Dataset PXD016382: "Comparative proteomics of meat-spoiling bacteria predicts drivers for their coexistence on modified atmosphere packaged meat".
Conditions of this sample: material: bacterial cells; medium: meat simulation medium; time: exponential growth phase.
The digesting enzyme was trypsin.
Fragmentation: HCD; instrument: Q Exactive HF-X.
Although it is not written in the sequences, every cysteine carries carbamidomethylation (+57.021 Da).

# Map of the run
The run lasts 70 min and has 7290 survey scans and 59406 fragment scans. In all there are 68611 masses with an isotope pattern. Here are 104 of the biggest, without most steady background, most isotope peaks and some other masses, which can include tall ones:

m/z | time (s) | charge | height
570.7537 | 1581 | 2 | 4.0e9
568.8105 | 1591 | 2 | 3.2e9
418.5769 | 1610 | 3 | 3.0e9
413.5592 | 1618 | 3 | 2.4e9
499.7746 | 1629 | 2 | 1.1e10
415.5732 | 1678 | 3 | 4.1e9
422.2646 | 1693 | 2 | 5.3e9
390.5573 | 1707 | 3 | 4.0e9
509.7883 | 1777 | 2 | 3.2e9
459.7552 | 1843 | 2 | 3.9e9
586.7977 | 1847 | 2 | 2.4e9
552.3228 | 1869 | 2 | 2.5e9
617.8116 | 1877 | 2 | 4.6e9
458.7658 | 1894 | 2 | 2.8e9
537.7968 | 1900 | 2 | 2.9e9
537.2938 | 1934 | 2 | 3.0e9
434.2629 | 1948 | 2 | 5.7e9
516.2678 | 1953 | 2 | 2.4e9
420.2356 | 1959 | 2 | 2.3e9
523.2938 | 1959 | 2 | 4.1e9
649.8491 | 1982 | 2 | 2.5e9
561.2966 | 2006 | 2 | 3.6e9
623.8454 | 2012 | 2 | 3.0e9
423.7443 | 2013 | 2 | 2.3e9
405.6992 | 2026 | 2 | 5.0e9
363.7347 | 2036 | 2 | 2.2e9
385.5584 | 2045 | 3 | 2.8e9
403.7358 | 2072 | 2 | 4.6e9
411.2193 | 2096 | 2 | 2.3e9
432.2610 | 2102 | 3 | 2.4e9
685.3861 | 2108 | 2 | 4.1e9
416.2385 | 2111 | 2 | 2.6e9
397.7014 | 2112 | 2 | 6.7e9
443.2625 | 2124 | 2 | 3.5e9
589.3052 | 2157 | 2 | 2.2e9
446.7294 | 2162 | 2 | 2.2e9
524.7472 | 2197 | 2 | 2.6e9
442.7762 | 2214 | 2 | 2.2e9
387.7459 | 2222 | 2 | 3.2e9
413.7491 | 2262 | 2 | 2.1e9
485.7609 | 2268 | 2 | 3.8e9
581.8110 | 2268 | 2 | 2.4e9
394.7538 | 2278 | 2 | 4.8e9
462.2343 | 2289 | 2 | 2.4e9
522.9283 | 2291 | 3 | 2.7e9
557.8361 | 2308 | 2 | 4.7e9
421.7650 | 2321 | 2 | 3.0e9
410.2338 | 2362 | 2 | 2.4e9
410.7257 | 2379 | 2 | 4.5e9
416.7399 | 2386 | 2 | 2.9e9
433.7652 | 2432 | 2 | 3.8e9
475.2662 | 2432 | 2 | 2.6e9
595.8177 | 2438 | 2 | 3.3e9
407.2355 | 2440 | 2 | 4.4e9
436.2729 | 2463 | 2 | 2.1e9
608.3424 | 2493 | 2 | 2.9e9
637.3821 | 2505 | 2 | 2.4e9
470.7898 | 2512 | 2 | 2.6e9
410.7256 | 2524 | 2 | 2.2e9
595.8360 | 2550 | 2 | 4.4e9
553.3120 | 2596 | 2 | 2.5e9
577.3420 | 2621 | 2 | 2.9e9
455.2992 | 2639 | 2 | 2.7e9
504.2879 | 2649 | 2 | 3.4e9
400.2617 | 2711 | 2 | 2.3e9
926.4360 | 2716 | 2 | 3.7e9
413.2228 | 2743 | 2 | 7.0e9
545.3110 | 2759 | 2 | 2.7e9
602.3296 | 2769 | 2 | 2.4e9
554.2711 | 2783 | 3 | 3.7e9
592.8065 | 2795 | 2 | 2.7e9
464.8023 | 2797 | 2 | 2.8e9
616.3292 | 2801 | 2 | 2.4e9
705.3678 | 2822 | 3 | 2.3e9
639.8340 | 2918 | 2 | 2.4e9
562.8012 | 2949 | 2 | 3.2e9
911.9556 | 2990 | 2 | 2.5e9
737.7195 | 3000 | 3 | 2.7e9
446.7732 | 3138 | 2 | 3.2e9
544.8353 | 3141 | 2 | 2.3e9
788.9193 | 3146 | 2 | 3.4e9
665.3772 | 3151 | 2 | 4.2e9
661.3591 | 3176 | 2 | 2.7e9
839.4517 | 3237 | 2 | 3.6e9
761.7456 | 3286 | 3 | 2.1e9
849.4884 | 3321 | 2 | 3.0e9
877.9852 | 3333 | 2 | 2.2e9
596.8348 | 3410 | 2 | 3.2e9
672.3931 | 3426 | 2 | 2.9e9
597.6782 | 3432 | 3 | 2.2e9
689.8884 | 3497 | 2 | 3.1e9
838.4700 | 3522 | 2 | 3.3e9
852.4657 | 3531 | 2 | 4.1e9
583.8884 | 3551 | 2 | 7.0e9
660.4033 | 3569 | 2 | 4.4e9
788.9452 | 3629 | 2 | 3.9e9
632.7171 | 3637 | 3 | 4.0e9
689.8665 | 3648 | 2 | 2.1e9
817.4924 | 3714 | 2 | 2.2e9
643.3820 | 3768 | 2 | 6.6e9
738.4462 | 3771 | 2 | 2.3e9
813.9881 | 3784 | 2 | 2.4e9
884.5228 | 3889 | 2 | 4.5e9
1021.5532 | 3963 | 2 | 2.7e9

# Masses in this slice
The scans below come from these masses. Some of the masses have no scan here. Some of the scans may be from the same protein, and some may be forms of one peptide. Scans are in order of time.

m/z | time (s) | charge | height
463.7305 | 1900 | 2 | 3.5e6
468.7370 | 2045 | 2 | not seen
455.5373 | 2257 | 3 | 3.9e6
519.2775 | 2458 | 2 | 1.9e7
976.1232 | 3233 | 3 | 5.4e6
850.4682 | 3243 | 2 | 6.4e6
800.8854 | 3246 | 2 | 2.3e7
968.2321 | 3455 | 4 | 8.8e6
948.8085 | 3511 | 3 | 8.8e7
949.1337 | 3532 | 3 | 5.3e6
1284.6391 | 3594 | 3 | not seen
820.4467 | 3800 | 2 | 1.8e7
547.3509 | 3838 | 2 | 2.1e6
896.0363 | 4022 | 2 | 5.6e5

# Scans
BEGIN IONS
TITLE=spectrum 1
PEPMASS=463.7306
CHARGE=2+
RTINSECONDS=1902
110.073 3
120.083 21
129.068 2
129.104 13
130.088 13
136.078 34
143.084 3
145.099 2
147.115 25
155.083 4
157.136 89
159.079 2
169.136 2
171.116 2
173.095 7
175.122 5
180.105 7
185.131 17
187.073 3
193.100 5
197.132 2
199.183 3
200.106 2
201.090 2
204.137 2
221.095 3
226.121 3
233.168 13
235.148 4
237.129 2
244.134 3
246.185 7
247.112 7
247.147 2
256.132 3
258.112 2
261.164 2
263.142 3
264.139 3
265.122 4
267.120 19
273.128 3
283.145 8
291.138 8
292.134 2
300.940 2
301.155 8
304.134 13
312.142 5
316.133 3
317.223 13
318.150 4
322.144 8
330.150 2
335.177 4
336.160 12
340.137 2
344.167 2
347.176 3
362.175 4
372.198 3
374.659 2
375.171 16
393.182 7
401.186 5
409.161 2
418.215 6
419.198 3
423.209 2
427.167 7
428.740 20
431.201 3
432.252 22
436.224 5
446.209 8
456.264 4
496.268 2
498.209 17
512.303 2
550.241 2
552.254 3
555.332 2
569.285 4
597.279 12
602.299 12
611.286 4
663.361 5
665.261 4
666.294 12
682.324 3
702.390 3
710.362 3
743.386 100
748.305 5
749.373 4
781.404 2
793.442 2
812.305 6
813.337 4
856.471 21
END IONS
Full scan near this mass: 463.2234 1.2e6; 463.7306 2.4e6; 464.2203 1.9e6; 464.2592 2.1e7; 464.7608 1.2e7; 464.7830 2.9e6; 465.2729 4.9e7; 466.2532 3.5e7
Assignment: LFNETM(+15.99)R
Confidence: toss-up, 60%
From: Uncharacterized protein (CNY62_03800, A0A1D2LQ36), if the peptide is right
Fragment ions: 120.083 immonium F | 175.122 y1 | 233.168 a2 | 261.164 b2 | 423.209 y3 | 552.254 y4 | 602.299 y5-CH4SO | 666.294 y5 | 749.373 y6-CH4SO

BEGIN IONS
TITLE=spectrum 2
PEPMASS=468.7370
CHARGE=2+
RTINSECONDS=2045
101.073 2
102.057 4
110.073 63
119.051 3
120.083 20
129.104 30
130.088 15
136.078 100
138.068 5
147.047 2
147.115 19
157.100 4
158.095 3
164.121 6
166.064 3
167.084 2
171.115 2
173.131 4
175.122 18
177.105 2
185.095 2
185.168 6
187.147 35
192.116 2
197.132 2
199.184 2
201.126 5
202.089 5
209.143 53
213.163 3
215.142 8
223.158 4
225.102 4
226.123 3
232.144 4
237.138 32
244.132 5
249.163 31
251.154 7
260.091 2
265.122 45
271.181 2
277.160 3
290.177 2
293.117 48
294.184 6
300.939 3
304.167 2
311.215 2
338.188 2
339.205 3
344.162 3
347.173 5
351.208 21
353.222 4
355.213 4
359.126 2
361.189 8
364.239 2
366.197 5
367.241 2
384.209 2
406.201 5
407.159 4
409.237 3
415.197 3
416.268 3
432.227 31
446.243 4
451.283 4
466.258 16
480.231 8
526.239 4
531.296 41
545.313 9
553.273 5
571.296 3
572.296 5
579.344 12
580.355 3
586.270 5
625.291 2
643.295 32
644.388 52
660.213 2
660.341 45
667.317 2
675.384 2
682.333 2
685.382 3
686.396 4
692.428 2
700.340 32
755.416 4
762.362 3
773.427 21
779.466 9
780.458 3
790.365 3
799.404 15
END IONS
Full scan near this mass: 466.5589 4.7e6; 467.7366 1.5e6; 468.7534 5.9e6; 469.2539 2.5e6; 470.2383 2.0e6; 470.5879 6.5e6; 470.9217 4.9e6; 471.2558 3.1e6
Assignment: HVFSDGFK
Confidence: very likely, 90%
From: CDP-diacylglycerol--glycerol-3-phosphate 3-phosphatidyltransferase (pgsA, A0A1D2LKF2)
Fragment ions: 110.073 immonium H | 120.083 immonium F | 129.104 y1-H2O | 130.088 y1-NH3 | 147.115 y1 | 209.143 a2 | 237.138 b2 | 260.091 internal SDG | 277.160 y2-NH3 | 294.184 y2 | 351.208 y3 | 366.197 b3-H2O | 384.209 b3 | 407.159 internal FSDG | 553.273 y5 | 586.270 b5 | 643.295 b6 | 682.333 y6-H2O | 700.340 y6 | 790.365 b7 | 799.404 y7
Probable second peptide in the scan: INNKYEIVAGER, 3+, precursor 469.26. Ions: 175.122 y1 | 304.167 y2 | 361.189 y3 | 432.227 y4 | 531.296 y5 | 773.427 y7

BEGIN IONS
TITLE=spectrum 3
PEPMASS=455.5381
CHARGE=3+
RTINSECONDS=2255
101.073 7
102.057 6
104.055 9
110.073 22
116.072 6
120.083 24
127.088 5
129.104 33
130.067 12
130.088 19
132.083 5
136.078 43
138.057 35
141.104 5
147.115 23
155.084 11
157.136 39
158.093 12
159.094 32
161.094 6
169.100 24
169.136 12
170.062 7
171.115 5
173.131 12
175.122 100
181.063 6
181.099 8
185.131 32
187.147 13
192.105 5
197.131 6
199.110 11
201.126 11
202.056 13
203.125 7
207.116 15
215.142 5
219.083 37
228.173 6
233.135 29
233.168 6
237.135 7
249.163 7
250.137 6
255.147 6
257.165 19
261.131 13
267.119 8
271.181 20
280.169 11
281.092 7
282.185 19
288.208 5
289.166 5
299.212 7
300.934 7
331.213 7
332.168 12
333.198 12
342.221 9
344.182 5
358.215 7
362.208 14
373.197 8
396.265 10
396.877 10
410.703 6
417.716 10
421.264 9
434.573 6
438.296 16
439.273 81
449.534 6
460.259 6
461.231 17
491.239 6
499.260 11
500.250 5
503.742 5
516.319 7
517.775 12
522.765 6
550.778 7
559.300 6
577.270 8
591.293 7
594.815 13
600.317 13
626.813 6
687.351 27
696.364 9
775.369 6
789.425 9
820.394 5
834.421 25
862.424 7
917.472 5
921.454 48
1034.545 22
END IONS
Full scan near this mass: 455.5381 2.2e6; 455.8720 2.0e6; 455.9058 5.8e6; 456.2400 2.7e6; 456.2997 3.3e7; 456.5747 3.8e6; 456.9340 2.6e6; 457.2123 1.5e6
Assignment: QDDWDKDEWK
Confidence: very likely, 90%
From: Uncharacterized protein (BTBSAS_140019, A0A2X0RZ62)
Fragment ions: 101.073 a1 | 102.057 immonium E | 129.104 y1-H2O | 130.088 y1-NH3 | 147.115 y1 | 159.094 immonium W | 333.198 y2 | 344.182 y5-H2O^2 | 410.703 y6^2 | 449.534 parent-H2O^3 | 503.742 y7^2 | 577.270 y4 | 687.351 y5-H2O | 820.394 y6
Probable second peptide in the scan: IAM(+15.99)LSFSTHGSAK, 3+, precursor 455.91. Ions: 185.131 b2 | 332.168 b3 | 362.208 y4 | 600.317 y6 | 834.421 y8 | 921.454 y9 | 1034.545 y10

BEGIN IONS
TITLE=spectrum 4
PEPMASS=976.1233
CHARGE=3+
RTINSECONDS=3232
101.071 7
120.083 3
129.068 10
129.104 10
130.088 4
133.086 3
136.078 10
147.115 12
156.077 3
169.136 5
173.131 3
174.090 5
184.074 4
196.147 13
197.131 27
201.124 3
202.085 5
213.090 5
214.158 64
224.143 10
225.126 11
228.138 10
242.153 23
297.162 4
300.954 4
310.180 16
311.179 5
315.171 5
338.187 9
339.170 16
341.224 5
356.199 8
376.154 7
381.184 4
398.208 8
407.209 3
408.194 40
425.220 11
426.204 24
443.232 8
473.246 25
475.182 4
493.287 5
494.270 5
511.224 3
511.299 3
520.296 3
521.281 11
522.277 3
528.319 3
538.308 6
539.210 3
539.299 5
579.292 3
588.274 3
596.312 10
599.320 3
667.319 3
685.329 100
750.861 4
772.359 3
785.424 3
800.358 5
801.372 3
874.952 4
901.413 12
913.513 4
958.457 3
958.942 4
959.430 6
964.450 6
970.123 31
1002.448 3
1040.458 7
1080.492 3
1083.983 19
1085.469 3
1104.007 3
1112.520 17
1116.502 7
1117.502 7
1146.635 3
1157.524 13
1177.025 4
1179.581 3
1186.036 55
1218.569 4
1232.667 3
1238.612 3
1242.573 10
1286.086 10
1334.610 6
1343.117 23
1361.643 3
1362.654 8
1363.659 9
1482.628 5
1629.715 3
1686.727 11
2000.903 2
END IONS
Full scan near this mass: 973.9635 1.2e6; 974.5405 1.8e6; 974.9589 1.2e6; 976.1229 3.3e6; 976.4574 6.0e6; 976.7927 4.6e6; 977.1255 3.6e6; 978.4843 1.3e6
Assignment: QINSLGFSYDWDREVNTTDPDYYK
Confidence: near certain, 99%
From: Leucine--tRNA ligase (leuS, A0A1D2L472)
Fragment ions: 101.071 a1 | 120.083 immonium F | 129.104 y1-H2O | 130.088 y1-NH3 | 136.078 immonium Y | 147.115 y1 | 173.131 internal SL-CO | 174.090 internal NS-CO | 184.074 internal NS-H2O | 201.124 internal SL | 202.085 internal NS | 213.090 internal DP | 214.158 a2 | 224.143 b2-H2O | 225.126 b2-NH3 | 228.138 internal IN | 242.153 b2 | 297.162 internal INS-H2O | 310.180 y2 | 315.171 internal INS | 338.187 b3-H2O | 339.170 b3-NH3 | 356.199 b3 | 376.154 internal PDY | 425.220 b4-H2O | 426.204 b4-NH3 | 443.232 b4 | 473.246 y3 | 538.308 b5-H2O | 588.274 y4 | 596.312 b6-NH3 | 667.319 y5-H2O | 685.329 y5 | 750.861 y12^2 | 800.358 y6 | 901.413 y14^2 | 958.942 y15^2 | 970.123 parent-H2O^3 | 1002.448 y8 | 1040.458 y16^2 | 1083.983 y17^2 | 1112.520 b19-H2O^2 | 1116.502 y9 | 1117.502 y9+i | 1157.524 y18^2 | 1177.025 y19-H2O^2 | 1186.036 y19^2 | 1218.569 b21-H2O^2 | 1242.573 y20^2 | 1286.086 y21^2 | 1334.610 y22-NH3^2 | 1343.117 y22^2

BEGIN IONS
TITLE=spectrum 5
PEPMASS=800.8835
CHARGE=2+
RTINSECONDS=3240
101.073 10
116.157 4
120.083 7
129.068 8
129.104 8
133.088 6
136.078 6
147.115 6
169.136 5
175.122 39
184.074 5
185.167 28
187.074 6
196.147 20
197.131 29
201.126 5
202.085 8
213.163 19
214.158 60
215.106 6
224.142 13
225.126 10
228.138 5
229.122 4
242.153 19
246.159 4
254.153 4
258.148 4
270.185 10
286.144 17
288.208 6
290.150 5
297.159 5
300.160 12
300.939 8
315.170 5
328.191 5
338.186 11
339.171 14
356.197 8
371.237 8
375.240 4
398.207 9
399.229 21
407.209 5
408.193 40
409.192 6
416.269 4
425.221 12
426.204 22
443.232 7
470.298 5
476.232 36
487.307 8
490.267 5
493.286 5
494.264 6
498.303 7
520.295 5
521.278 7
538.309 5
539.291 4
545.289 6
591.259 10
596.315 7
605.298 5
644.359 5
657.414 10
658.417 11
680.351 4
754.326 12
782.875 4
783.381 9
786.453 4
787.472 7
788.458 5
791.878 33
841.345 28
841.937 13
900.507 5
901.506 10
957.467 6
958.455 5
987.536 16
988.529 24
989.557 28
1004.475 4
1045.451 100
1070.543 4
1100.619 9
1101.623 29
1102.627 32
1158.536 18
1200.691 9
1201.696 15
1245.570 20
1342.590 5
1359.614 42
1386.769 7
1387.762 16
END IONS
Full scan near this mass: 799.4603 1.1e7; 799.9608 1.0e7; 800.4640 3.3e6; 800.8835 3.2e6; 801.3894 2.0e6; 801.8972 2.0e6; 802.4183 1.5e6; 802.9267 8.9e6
Relative to scan 4, this peptide measures about 1325.60 Da lighter. The peaks in common include that scan's b2, b3 and b4.
Assignment: QINSLGFSYDWDR
Confidence: near certain, 99%
From: Leucine--tRNA ligase (leuS, A0A1D2L472)
Fragment ions: 101.073 a1 | 120.083 immonium F | 136.078 immonium Y | 175.122 y1 | 184.074 internal NS-H2O | 201.126 internal SL | 202.085 internal NS | 214.158 a2 | 224.142 b2-H2O | 225.126 b2-NH3 | 228.138 internal IN | 242.153 b2 | 258.148 internal SLG | 290.150 y2 | 297.159 internal INS-H2O | 315.170 internal INS | 338.186 b3-H2O | 339.171 b3-NH3 | 356.197 b3 | 425.221 b4-H2O | 426.204 b4-NH3 | 443.232 b4 | 476.232 y3 | 538.309 b5-H2O | 539.291 b5-NH3 | 591.259 y4 | 596.315 b6-NH3 | 754.326 y5 | 791.878 parent-H2O^2 | 1045.451 y8 | 1158.536 y9 | 1245.570 y10 | 1342.590 y11-NH3 | 1359.614 y11

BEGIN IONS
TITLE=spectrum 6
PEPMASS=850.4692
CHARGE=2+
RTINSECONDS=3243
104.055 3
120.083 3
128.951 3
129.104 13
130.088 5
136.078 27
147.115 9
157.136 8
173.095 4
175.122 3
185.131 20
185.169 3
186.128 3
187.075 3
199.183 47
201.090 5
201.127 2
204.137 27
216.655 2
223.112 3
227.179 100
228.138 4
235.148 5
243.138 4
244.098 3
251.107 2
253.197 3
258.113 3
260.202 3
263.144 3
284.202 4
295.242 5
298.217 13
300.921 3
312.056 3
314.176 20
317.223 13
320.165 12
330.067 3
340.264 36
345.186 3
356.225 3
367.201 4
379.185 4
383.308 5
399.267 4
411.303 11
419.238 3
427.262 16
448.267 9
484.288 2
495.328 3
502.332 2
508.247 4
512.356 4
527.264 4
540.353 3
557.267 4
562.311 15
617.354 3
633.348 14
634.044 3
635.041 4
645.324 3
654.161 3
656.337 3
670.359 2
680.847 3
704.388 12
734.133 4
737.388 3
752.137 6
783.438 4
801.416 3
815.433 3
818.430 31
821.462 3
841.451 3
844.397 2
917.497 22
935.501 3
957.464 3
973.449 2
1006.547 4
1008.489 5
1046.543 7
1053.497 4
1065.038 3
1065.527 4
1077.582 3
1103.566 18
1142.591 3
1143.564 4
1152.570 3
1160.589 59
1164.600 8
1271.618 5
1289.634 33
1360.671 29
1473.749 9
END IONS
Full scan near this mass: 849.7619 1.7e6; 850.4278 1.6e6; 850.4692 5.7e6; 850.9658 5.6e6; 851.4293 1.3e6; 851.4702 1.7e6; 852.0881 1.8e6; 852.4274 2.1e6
Assignment: LLLAEGGEVNAANMLGK
Confidence: near certain, 99%
From: CDP-diacylglycerol--glycerol-3-phosphate 3-phosphatidyltransferase (pgsA, A0A1D2LKF2)
Fragment ions: 104.055 immonium M | 129.104 y1-H2O | 130.088 y1-NH3 | 147.115 y1 | 157.136 internal LA-CO | 173.095 internal AE-CO | 185.131 internal LA | 186.128 y2-H2O | 187.075 internal EG | 199.183 a2 | 201.090 internal AE | 204.137 y2 | 227.179 b2 | 244.098 internal EGG | 258.113 internal AEG | 298.217 internal LLA | 314.176 internal LAE | 317.223 y3 | 340.264 b3 | 383.308 a4 | 411.303 b4 | 427.262 internal LLAE | 448.267 y4 | 562.311 y5 | 633.348 y6 | 645.324 y13^2 | 704.388 y7 | 737.388 y15^2 | 783.438 b8 | 818.430 y8 | 917.497 y9 | 1046.543 y10 | 1103.566 y11 | 1143.564 y12-NH3 | 1160.589 y12 | 1271.618 y13-H2O | 1289.634 y13 | 1360.671 y14 | 1473.749 y15

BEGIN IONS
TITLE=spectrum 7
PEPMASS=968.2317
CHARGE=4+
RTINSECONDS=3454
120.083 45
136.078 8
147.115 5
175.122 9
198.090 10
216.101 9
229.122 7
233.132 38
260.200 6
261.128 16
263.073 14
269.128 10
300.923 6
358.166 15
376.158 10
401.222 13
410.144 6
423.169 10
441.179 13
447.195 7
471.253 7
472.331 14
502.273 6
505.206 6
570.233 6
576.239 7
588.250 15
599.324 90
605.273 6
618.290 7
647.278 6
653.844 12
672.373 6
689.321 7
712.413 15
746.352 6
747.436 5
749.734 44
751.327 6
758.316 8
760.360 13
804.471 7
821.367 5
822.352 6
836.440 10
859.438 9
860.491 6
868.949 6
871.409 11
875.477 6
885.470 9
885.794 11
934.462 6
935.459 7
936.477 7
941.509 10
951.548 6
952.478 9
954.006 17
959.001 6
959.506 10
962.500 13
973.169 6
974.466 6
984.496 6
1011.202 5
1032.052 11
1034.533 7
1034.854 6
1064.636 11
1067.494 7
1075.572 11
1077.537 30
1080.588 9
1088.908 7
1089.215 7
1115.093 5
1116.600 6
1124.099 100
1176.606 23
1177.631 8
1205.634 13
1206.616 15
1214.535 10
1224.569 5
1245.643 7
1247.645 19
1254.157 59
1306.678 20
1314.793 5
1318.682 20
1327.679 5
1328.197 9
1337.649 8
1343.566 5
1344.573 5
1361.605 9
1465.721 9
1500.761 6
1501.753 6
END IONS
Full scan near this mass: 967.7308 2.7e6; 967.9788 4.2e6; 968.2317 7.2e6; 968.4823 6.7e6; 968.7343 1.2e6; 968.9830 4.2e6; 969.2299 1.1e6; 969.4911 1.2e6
Assignment: GGTAGNFYALDM(+15.99)FPYPSGVGLHVGHPEGYTATDILAR via the M+2 peak
Confidence: very likely, 90%
From: Leucine--tRNA ligase (leuS, A0A1D2L472)
Fragment ions: 120.083 immonium F | 136.078 immonium Y | 175.122 y1 | 198.090 b3-H2O | 216.101 b3 | 229.122 internal LD | 233.132 internal PY-CO | 261.128 internal PY | 263.073 internal DM(+15.99) | 269.128 b4-H2O | 376.158 internal LDM(+15.99) | 410.144 internal DM(+15.99)F | 441.179 b6-NH3 | 447.195 internal ALDM(+15.99) | 472.331 y4 | 588.250 b7-NH3 | 605.273 b7 | 653.844 y12^2 | 749.734 y22^3 | 751.327 b8-NH3 | 821.367 b9-H2O | 822.352 b9-NH3 | 836.440 y24^3 | 860.491 y8 | 868.949 y16^2 | 885.470 y25^3 | 934.462 y26^3 | 952.478 b10 | 954.006 y18^2 | 1032.052 y20^2 | 1067.494 b11 | 1075.572 y21^2 | 1080.588 y10 | 1115.093 y22-H2O^2 | 1124.099 y22^2 | 1205.634 y23^2 | 1214.535 b12 | 1245.643 y24-NH3^2 | 1254.157 y24^2 | 1306.678 y12 | 1318.682 y25-H2O^2 | 1327.679 y25^2 | 1344.573 b13-NH3 | 1361.605 b13 | 1500.761 y14 | 1501.753 y14+i

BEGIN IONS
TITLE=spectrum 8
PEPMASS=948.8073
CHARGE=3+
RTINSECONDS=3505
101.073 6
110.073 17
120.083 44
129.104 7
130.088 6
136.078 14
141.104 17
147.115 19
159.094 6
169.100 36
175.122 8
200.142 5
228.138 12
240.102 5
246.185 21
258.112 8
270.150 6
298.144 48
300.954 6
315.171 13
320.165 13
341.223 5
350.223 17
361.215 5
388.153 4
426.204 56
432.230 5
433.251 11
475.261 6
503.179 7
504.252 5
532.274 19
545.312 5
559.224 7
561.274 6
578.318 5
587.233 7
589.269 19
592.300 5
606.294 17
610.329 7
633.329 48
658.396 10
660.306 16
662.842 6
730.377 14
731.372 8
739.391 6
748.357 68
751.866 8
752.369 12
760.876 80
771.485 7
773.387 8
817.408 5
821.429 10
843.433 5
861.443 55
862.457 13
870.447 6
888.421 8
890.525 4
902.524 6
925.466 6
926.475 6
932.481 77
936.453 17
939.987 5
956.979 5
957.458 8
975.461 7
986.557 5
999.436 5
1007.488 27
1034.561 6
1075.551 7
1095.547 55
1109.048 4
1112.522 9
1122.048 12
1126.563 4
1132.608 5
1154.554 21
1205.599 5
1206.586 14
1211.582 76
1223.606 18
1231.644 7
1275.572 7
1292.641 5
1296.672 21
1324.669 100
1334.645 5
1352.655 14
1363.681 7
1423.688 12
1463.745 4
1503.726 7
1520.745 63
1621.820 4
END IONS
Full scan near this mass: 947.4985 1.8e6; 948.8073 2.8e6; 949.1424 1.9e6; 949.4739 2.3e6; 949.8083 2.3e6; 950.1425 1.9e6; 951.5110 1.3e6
Assignment: VLHPMGWDAFGLPAEQYAIDTGNDVK
Confidence: near certain, 99%
From: Leucine--tRNA ligase (leuS, A0A1D2L472)
Fragment ions: 101.073 immonium Q | 110.073 immonium H | 120.083 immonium F | 129.104 y1-H2O | 130.088 y1-NH3 | 136.078 immonium Y | 141.104 internal PA-CO | 147.115 y1 | 159.094 immonium W | 169.100 internal PA | 240.102 internal EQ-H2O | 246.185 y2 | 258.112 internal EQ | 298.144 internal PAE | 350.223 b3 | 361.215 y3 | 388.153 internal DTGN | 426.204 internal PAEQ | 475.261 y4 | 504.252 b9^2 | 578.318 b5 | 587.233 internal PMGWD | 589.269 internal PAEQY | 606.294 b11^2 | 633.329 y6 | 660.306 internal PAEQYA | 662.842 b12^2 | 748.357 y7 | 751.866 y14-H2O^2 | 752.369 y14-NH3^2 | 760.876 y14^2 | 821.429 b7 | 843.433 y8-H2O | 861.443 y8 | 932.481 y9 | 936.453 b8 | 1007.488 b9 | 1095.547 y10 | 1126.563 a10 | 1154.554 b10 | 1205.599 y11-H2O | 1206.586 y11-NH3 | 1211.582 b11 | 1223.606 y11 | 1296.672 a12 | 1324.669 b12 | 1334.645 y12-H2O | 1352.655 y12 | 1423.688 y13 | 1503.726 y14-NH3 | 1520.745 y14

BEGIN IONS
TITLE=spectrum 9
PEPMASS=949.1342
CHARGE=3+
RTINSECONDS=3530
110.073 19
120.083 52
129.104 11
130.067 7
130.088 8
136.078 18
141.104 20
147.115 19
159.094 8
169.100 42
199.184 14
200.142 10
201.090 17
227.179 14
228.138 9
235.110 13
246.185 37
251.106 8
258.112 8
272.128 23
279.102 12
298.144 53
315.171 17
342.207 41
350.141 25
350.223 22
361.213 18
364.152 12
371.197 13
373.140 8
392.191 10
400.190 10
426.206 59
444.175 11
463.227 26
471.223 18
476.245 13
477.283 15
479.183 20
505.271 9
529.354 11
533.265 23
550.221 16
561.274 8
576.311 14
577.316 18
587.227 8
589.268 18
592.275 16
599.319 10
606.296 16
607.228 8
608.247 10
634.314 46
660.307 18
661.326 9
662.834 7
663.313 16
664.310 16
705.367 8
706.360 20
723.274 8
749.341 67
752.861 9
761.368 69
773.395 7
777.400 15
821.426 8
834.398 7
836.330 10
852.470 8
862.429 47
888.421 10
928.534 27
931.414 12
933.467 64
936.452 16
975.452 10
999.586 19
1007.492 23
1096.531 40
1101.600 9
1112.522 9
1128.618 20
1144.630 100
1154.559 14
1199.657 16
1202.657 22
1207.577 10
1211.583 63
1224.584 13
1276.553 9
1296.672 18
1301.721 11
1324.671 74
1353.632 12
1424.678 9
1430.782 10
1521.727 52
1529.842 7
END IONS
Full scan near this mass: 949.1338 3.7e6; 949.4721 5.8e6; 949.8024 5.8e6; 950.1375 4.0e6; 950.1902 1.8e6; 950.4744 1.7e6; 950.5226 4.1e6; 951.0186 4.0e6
Relative to scan 8, this peptide measures about 0.98 Da heavier. Shared peaks include that scan's b10, b11, b11^2, b12, b12^2, y1, y2 and y3. Shifted by that mass: that scan's y4 to 476.245, y6 to 634.314, y7 to 749.341, y8 to 862.429, y9 to 933.467.
Assignment: VLHPMGWDAFGLPAEQYAIDTGN(+0.98)DVK
Confidence: near certain, 98%
From: Leucine--tRNA ligase (leuS, A0A1D2L472)
Fragment ions: 110.073 immonium H | 120.083 immonium F | 129.104 y1-H2O | 130.088 y1-NH3 | 136.078 immonium Y | 141.104 internal PA-CO | 147.115 y1 | 159.094 immonium W | 169.100 internal PA | 201.090 internal AE | 235.110 internal YA | 246.185 y2 | 258.112 internal EQ | 298.144 internal PAE | 350.223 b3 | 361.213 y3 | 426.206 internal PAEQ | 463.227 internal YAID | 476.245 y4 | 533.265 y5 | 589.268 internal PAEQY | 606.296 b11^2 | 634.314 y6 | 660.307 internal PAEQYA | 662.834 b12^2 | 749.341 y7 | 752.861 y14-NH3^2 | 761.368 y14^2 | 821.426 b7 | 862.429 y8 | 933.467 y9 | 936.452 b8 | 1007.492 b9 | 1096.531 y10 | 1154.559 b10 | 1211.583 b11 | 1224.584 y11 | 1296.672 a12 | 1324.671 b12 | 1353.632 y12 | 1424.678 y13 | 1521.727 y14

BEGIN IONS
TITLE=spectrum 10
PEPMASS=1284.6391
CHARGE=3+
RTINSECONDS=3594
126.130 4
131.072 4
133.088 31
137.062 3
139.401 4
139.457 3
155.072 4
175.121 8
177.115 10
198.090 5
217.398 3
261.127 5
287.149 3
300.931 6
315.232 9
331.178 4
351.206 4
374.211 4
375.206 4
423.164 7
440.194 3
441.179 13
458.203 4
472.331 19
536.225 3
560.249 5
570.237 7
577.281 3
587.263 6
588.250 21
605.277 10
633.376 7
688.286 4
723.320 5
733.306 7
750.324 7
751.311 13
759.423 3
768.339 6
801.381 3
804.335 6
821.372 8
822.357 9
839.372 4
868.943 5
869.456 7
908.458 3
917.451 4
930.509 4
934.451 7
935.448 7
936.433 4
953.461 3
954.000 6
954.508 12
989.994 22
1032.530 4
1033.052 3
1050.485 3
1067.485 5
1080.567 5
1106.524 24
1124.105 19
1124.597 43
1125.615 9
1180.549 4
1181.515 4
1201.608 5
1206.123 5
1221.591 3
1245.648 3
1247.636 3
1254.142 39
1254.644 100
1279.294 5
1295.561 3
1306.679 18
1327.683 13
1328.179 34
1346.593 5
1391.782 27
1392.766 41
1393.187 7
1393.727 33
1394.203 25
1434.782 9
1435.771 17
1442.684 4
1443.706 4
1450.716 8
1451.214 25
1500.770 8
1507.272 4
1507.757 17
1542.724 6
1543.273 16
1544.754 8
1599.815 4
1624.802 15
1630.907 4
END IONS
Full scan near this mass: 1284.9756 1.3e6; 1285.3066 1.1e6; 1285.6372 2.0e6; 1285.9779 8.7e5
Assignment: GGTAGNFYALDMFPYPSGVGLHVGHPEGYTATDILAR
Confidence: near certain, 99%
From: Leucine--tRNA ligase (leuS, A0A1D2L472)
Fragment ions: 175.121 y1 | 198.090 b3-H2O | 440.194 b6-H2O | 441.179 b6-NH3 | 458.203 b6 | 472.331 y4 | 577.281 a7 | 587.263 b7-H2O | 588.250 b7-NH3 | 605.277 b7 | 750.324 b8-H2O | 751.311 b8-NH3 | 759.423 y7 | 768.339 b8 | 821.372 b9-H2O | 822.357 b9-NH3 | 839.372 b9 | 868.943 y16^2 | 934.451 b10-H2O | 935.448 b10-NH3 | 954.000 y18^2 | 954.508 y18^2+i | 1067.485 b11 | 1080.567 y10 | 1124.105 y22^2 | 1124.597 y22^2+i | 1181.515 b12-NH3 | 1245.648 y24-NH3^2 | 1254.142 y24^2 | 1254.644 y24^2+i | 1306.679 y12 | 1327.683 y25^2 | 1328.179 y25^2+i | 1393.187 y26^2 | 1443.706 y13 | 1450.716 y27^2 | 1451.214 y27^2+i | 1500.770 y14 | 1507.272 y28^2 | 1599.815 y15

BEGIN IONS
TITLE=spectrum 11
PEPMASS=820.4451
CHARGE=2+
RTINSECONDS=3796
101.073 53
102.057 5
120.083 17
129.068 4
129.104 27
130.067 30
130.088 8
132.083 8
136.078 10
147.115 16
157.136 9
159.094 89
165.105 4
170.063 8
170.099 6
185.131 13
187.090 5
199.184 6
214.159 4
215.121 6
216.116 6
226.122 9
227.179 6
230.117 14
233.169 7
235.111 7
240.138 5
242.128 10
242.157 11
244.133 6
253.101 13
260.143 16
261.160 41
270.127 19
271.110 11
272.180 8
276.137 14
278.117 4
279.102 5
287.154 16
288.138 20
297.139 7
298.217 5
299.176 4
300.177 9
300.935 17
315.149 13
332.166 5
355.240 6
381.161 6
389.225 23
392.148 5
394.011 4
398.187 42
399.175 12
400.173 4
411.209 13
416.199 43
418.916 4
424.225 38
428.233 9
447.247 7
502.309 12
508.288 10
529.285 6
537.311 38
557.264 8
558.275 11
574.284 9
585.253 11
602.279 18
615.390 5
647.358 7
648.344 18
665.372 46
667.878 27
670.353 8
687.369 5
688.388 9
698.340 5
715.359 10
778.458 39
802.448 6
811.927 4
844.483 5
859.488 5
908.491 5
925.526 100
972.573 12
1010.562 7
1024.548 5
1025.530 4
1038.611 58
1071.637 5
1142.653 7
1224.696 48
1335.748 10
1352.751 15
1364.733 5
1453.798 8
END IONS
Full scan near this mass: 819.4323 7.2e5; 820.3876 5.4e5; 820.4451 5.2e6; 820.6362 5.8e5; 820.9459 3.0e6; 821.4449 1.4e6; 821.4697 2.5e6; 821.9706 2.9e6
Assignment: WTQWIFIQLYNK
Confidence: near certain, 99%
From: Leucine--tRNA ligase (leuS, A0A1D2L472)
Fragment ions: 101.073 immonium Q | 120.083 immonium F | 129.104 y1-H2O | 130.088 y1-NH3 | 136.078 immonium Y | 147.115 y1 | 159.094 immonium W | 230.117 internal TQ | 244.133 y2-NH3 | 260.143 a2 | 261.160 y2 | 270.127 b2-H2O | 272.180 internal WI-CO | 278.117 internal YN | 287.154 internal QW-CO | 288.138 b2 | 300.177 internal WI | 315.149 internal QW | 355.240 internal IQL | 389.225 internal FIQ | 398.187 b3-H2O | 399.175 b3-NH3 | 416.199 b3 | 424.225 y3 | 428.233 internal QWI | 447.247 internal WIF | 502.309 internal IFIQ | 529.285 internal TQWI | 537.311 y4 | 574.284 a4 | 585.253 b4-NH3 | 602.279 b4 | 648.344 y5-NH3 | 665.372 y5 | 687.369 a5 | 698.340 b5-NH3 | 715.359 b5 | 778.458 y6 | 811.927 parent-NH3^2 | 908.491 y7-NH3 | 925.526 y7 | 1038.611 y8 | 1224.696 y9 | 1352.751 y10 | 1453.798 y11

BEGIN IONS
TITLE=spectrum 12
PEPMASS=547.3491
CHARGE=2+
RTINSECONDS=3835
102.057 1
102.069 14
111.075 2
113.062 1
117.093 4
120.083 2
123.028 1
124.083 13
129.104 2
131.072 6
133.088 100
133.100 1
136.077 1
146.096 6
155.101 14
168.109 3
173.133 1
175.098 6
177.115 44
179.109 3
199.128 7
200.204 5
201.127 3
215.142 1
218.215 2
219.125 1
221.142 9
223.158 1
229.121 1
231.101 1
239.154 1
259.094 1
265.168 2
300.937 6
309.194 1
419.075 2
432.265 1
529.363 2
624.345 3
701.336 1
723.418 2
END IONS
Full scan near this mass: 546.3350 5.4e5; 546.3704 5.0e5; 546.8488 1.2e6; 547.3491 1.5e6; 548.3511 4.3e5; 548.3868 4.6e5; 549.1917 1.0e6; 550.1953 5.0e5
Assignment: no confident match

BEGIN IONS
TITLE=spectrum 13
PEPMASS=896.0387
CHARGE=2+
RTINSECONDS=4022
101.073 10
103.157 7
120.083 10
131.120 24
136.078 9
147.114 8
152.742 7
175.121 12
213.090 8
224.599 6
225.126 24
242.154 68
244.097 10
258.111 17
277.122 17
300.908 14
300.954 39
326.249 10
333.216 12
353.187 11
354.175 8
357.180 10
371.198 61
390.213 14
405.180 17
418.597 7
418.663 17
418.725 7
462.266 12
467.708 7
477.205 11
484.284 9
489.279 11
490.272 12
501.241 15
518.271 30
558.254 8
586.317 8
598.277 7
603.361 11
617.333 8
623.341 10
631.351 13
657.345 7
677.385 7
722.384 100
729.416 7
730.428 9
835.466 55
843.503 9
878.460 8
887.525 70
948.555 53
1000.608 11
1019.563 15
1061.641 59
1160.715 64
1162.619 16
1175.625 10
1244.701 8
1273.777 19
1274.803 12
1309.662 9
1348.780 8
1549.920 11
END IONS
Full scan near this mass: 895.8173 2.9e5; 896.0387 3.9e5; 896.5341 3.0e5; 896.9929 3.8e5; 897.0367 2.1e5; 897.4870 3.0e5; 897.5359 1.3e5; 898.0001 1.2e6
Assignment: LQEFIVILLPYESVK
Confidence: very likely, 90%
From: Esterase (BTBSAS_90017, A0A2X0QRI7)
Fragment ions: 101.073 immonium Q | 120.083 immonium F | 136.078 immonium Y | 147.114 y1 | 225.126 b2-NH3 | 242.154 b2 | 258.111 internal QE | 277.122 internal EF | 326.249 internal IVI | 333.216 y3 | 353.187 b3-H2O | 354.175 b3-NH3 | 371.198 b3 | 462.266 y4 | 477.205 internal PYES | 489.279 internal EFIV | 490.272 a4 | 501.241 b4-NH3 | 518.271 b4 | 603.361 a5 | 631.351 b5 | 722.384 y6 | 730.428 b6 | 835.466 y7 | 843.503 b7 | 887.525 parent-NH3^2 | 948.555 y8 | 1061.641 y9 | 1160.715 y10 | 1273.777 y11 | 1549.920 y13

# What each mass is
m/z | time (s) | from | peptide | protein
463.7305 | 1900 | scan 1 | LFNETM(+15.99)R (uncertain) | Uncharacterized protein (A0A1D2LQ36), if the peptide is right
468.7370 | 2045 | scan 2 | HVFSDGFK | pgsA
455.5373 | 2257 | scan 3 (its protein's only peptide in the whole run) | QDDWDKDEWK | Uncharacterized protein (A0A2X0RZ62) (rests on one peptide)
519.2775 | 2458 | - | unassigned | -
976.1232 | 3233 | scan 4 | QINSLGFSYDWDREVNTTDPDYYK | leuS
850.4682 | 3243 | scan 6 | LLLAEGGEVNAANMLGK | pgsA
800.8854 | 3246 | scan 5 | QINSLGFSYDWDR | leuS
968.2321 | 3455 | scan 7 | GGTAGNFYALDM(+15.99)FPYPSGVGLHVGHPEGYTATDILAR via the M+2 peak | leuS
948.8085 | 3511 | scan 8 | VLHPMGWDAFGLPAEQYAIDTGNDVK | leuS
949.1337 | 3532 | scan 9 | VLHPMGWDAFGLPAEQYAIDTGN(+0.98)DVK | leuS
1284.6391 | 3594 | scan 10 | GGTAGNFYALDMFPYPSGVGLHVGHPEGYTATDILAR | leuS
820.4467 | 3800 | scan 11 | WTQWIFIQLYNK | leuS
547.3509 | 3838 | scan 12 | unassigned | -
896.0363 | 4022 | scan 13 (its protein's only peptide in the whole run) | LQEFIVILLPYESVK | Esterase (A0A2X0QRI7) (rests on one peptide)

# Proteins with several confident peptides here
- Scans 2 and 6: 2 peptides of CDP-diacylglycerol--glycerol-3-phosphate 3-phosphatidyltransferase (pgsA, A0A1D2LKF2). These scans cover residues 118-134 and 186-193 of its 193 residues.
- Scans 4, 5, 7, 8, 9, 10 and 11: 5 peptides of Leucine--tRNA ligase (leuS, A0A1D2L472). These scans cover residues 27-63, 72-97 and 110-145 of its 805 residues.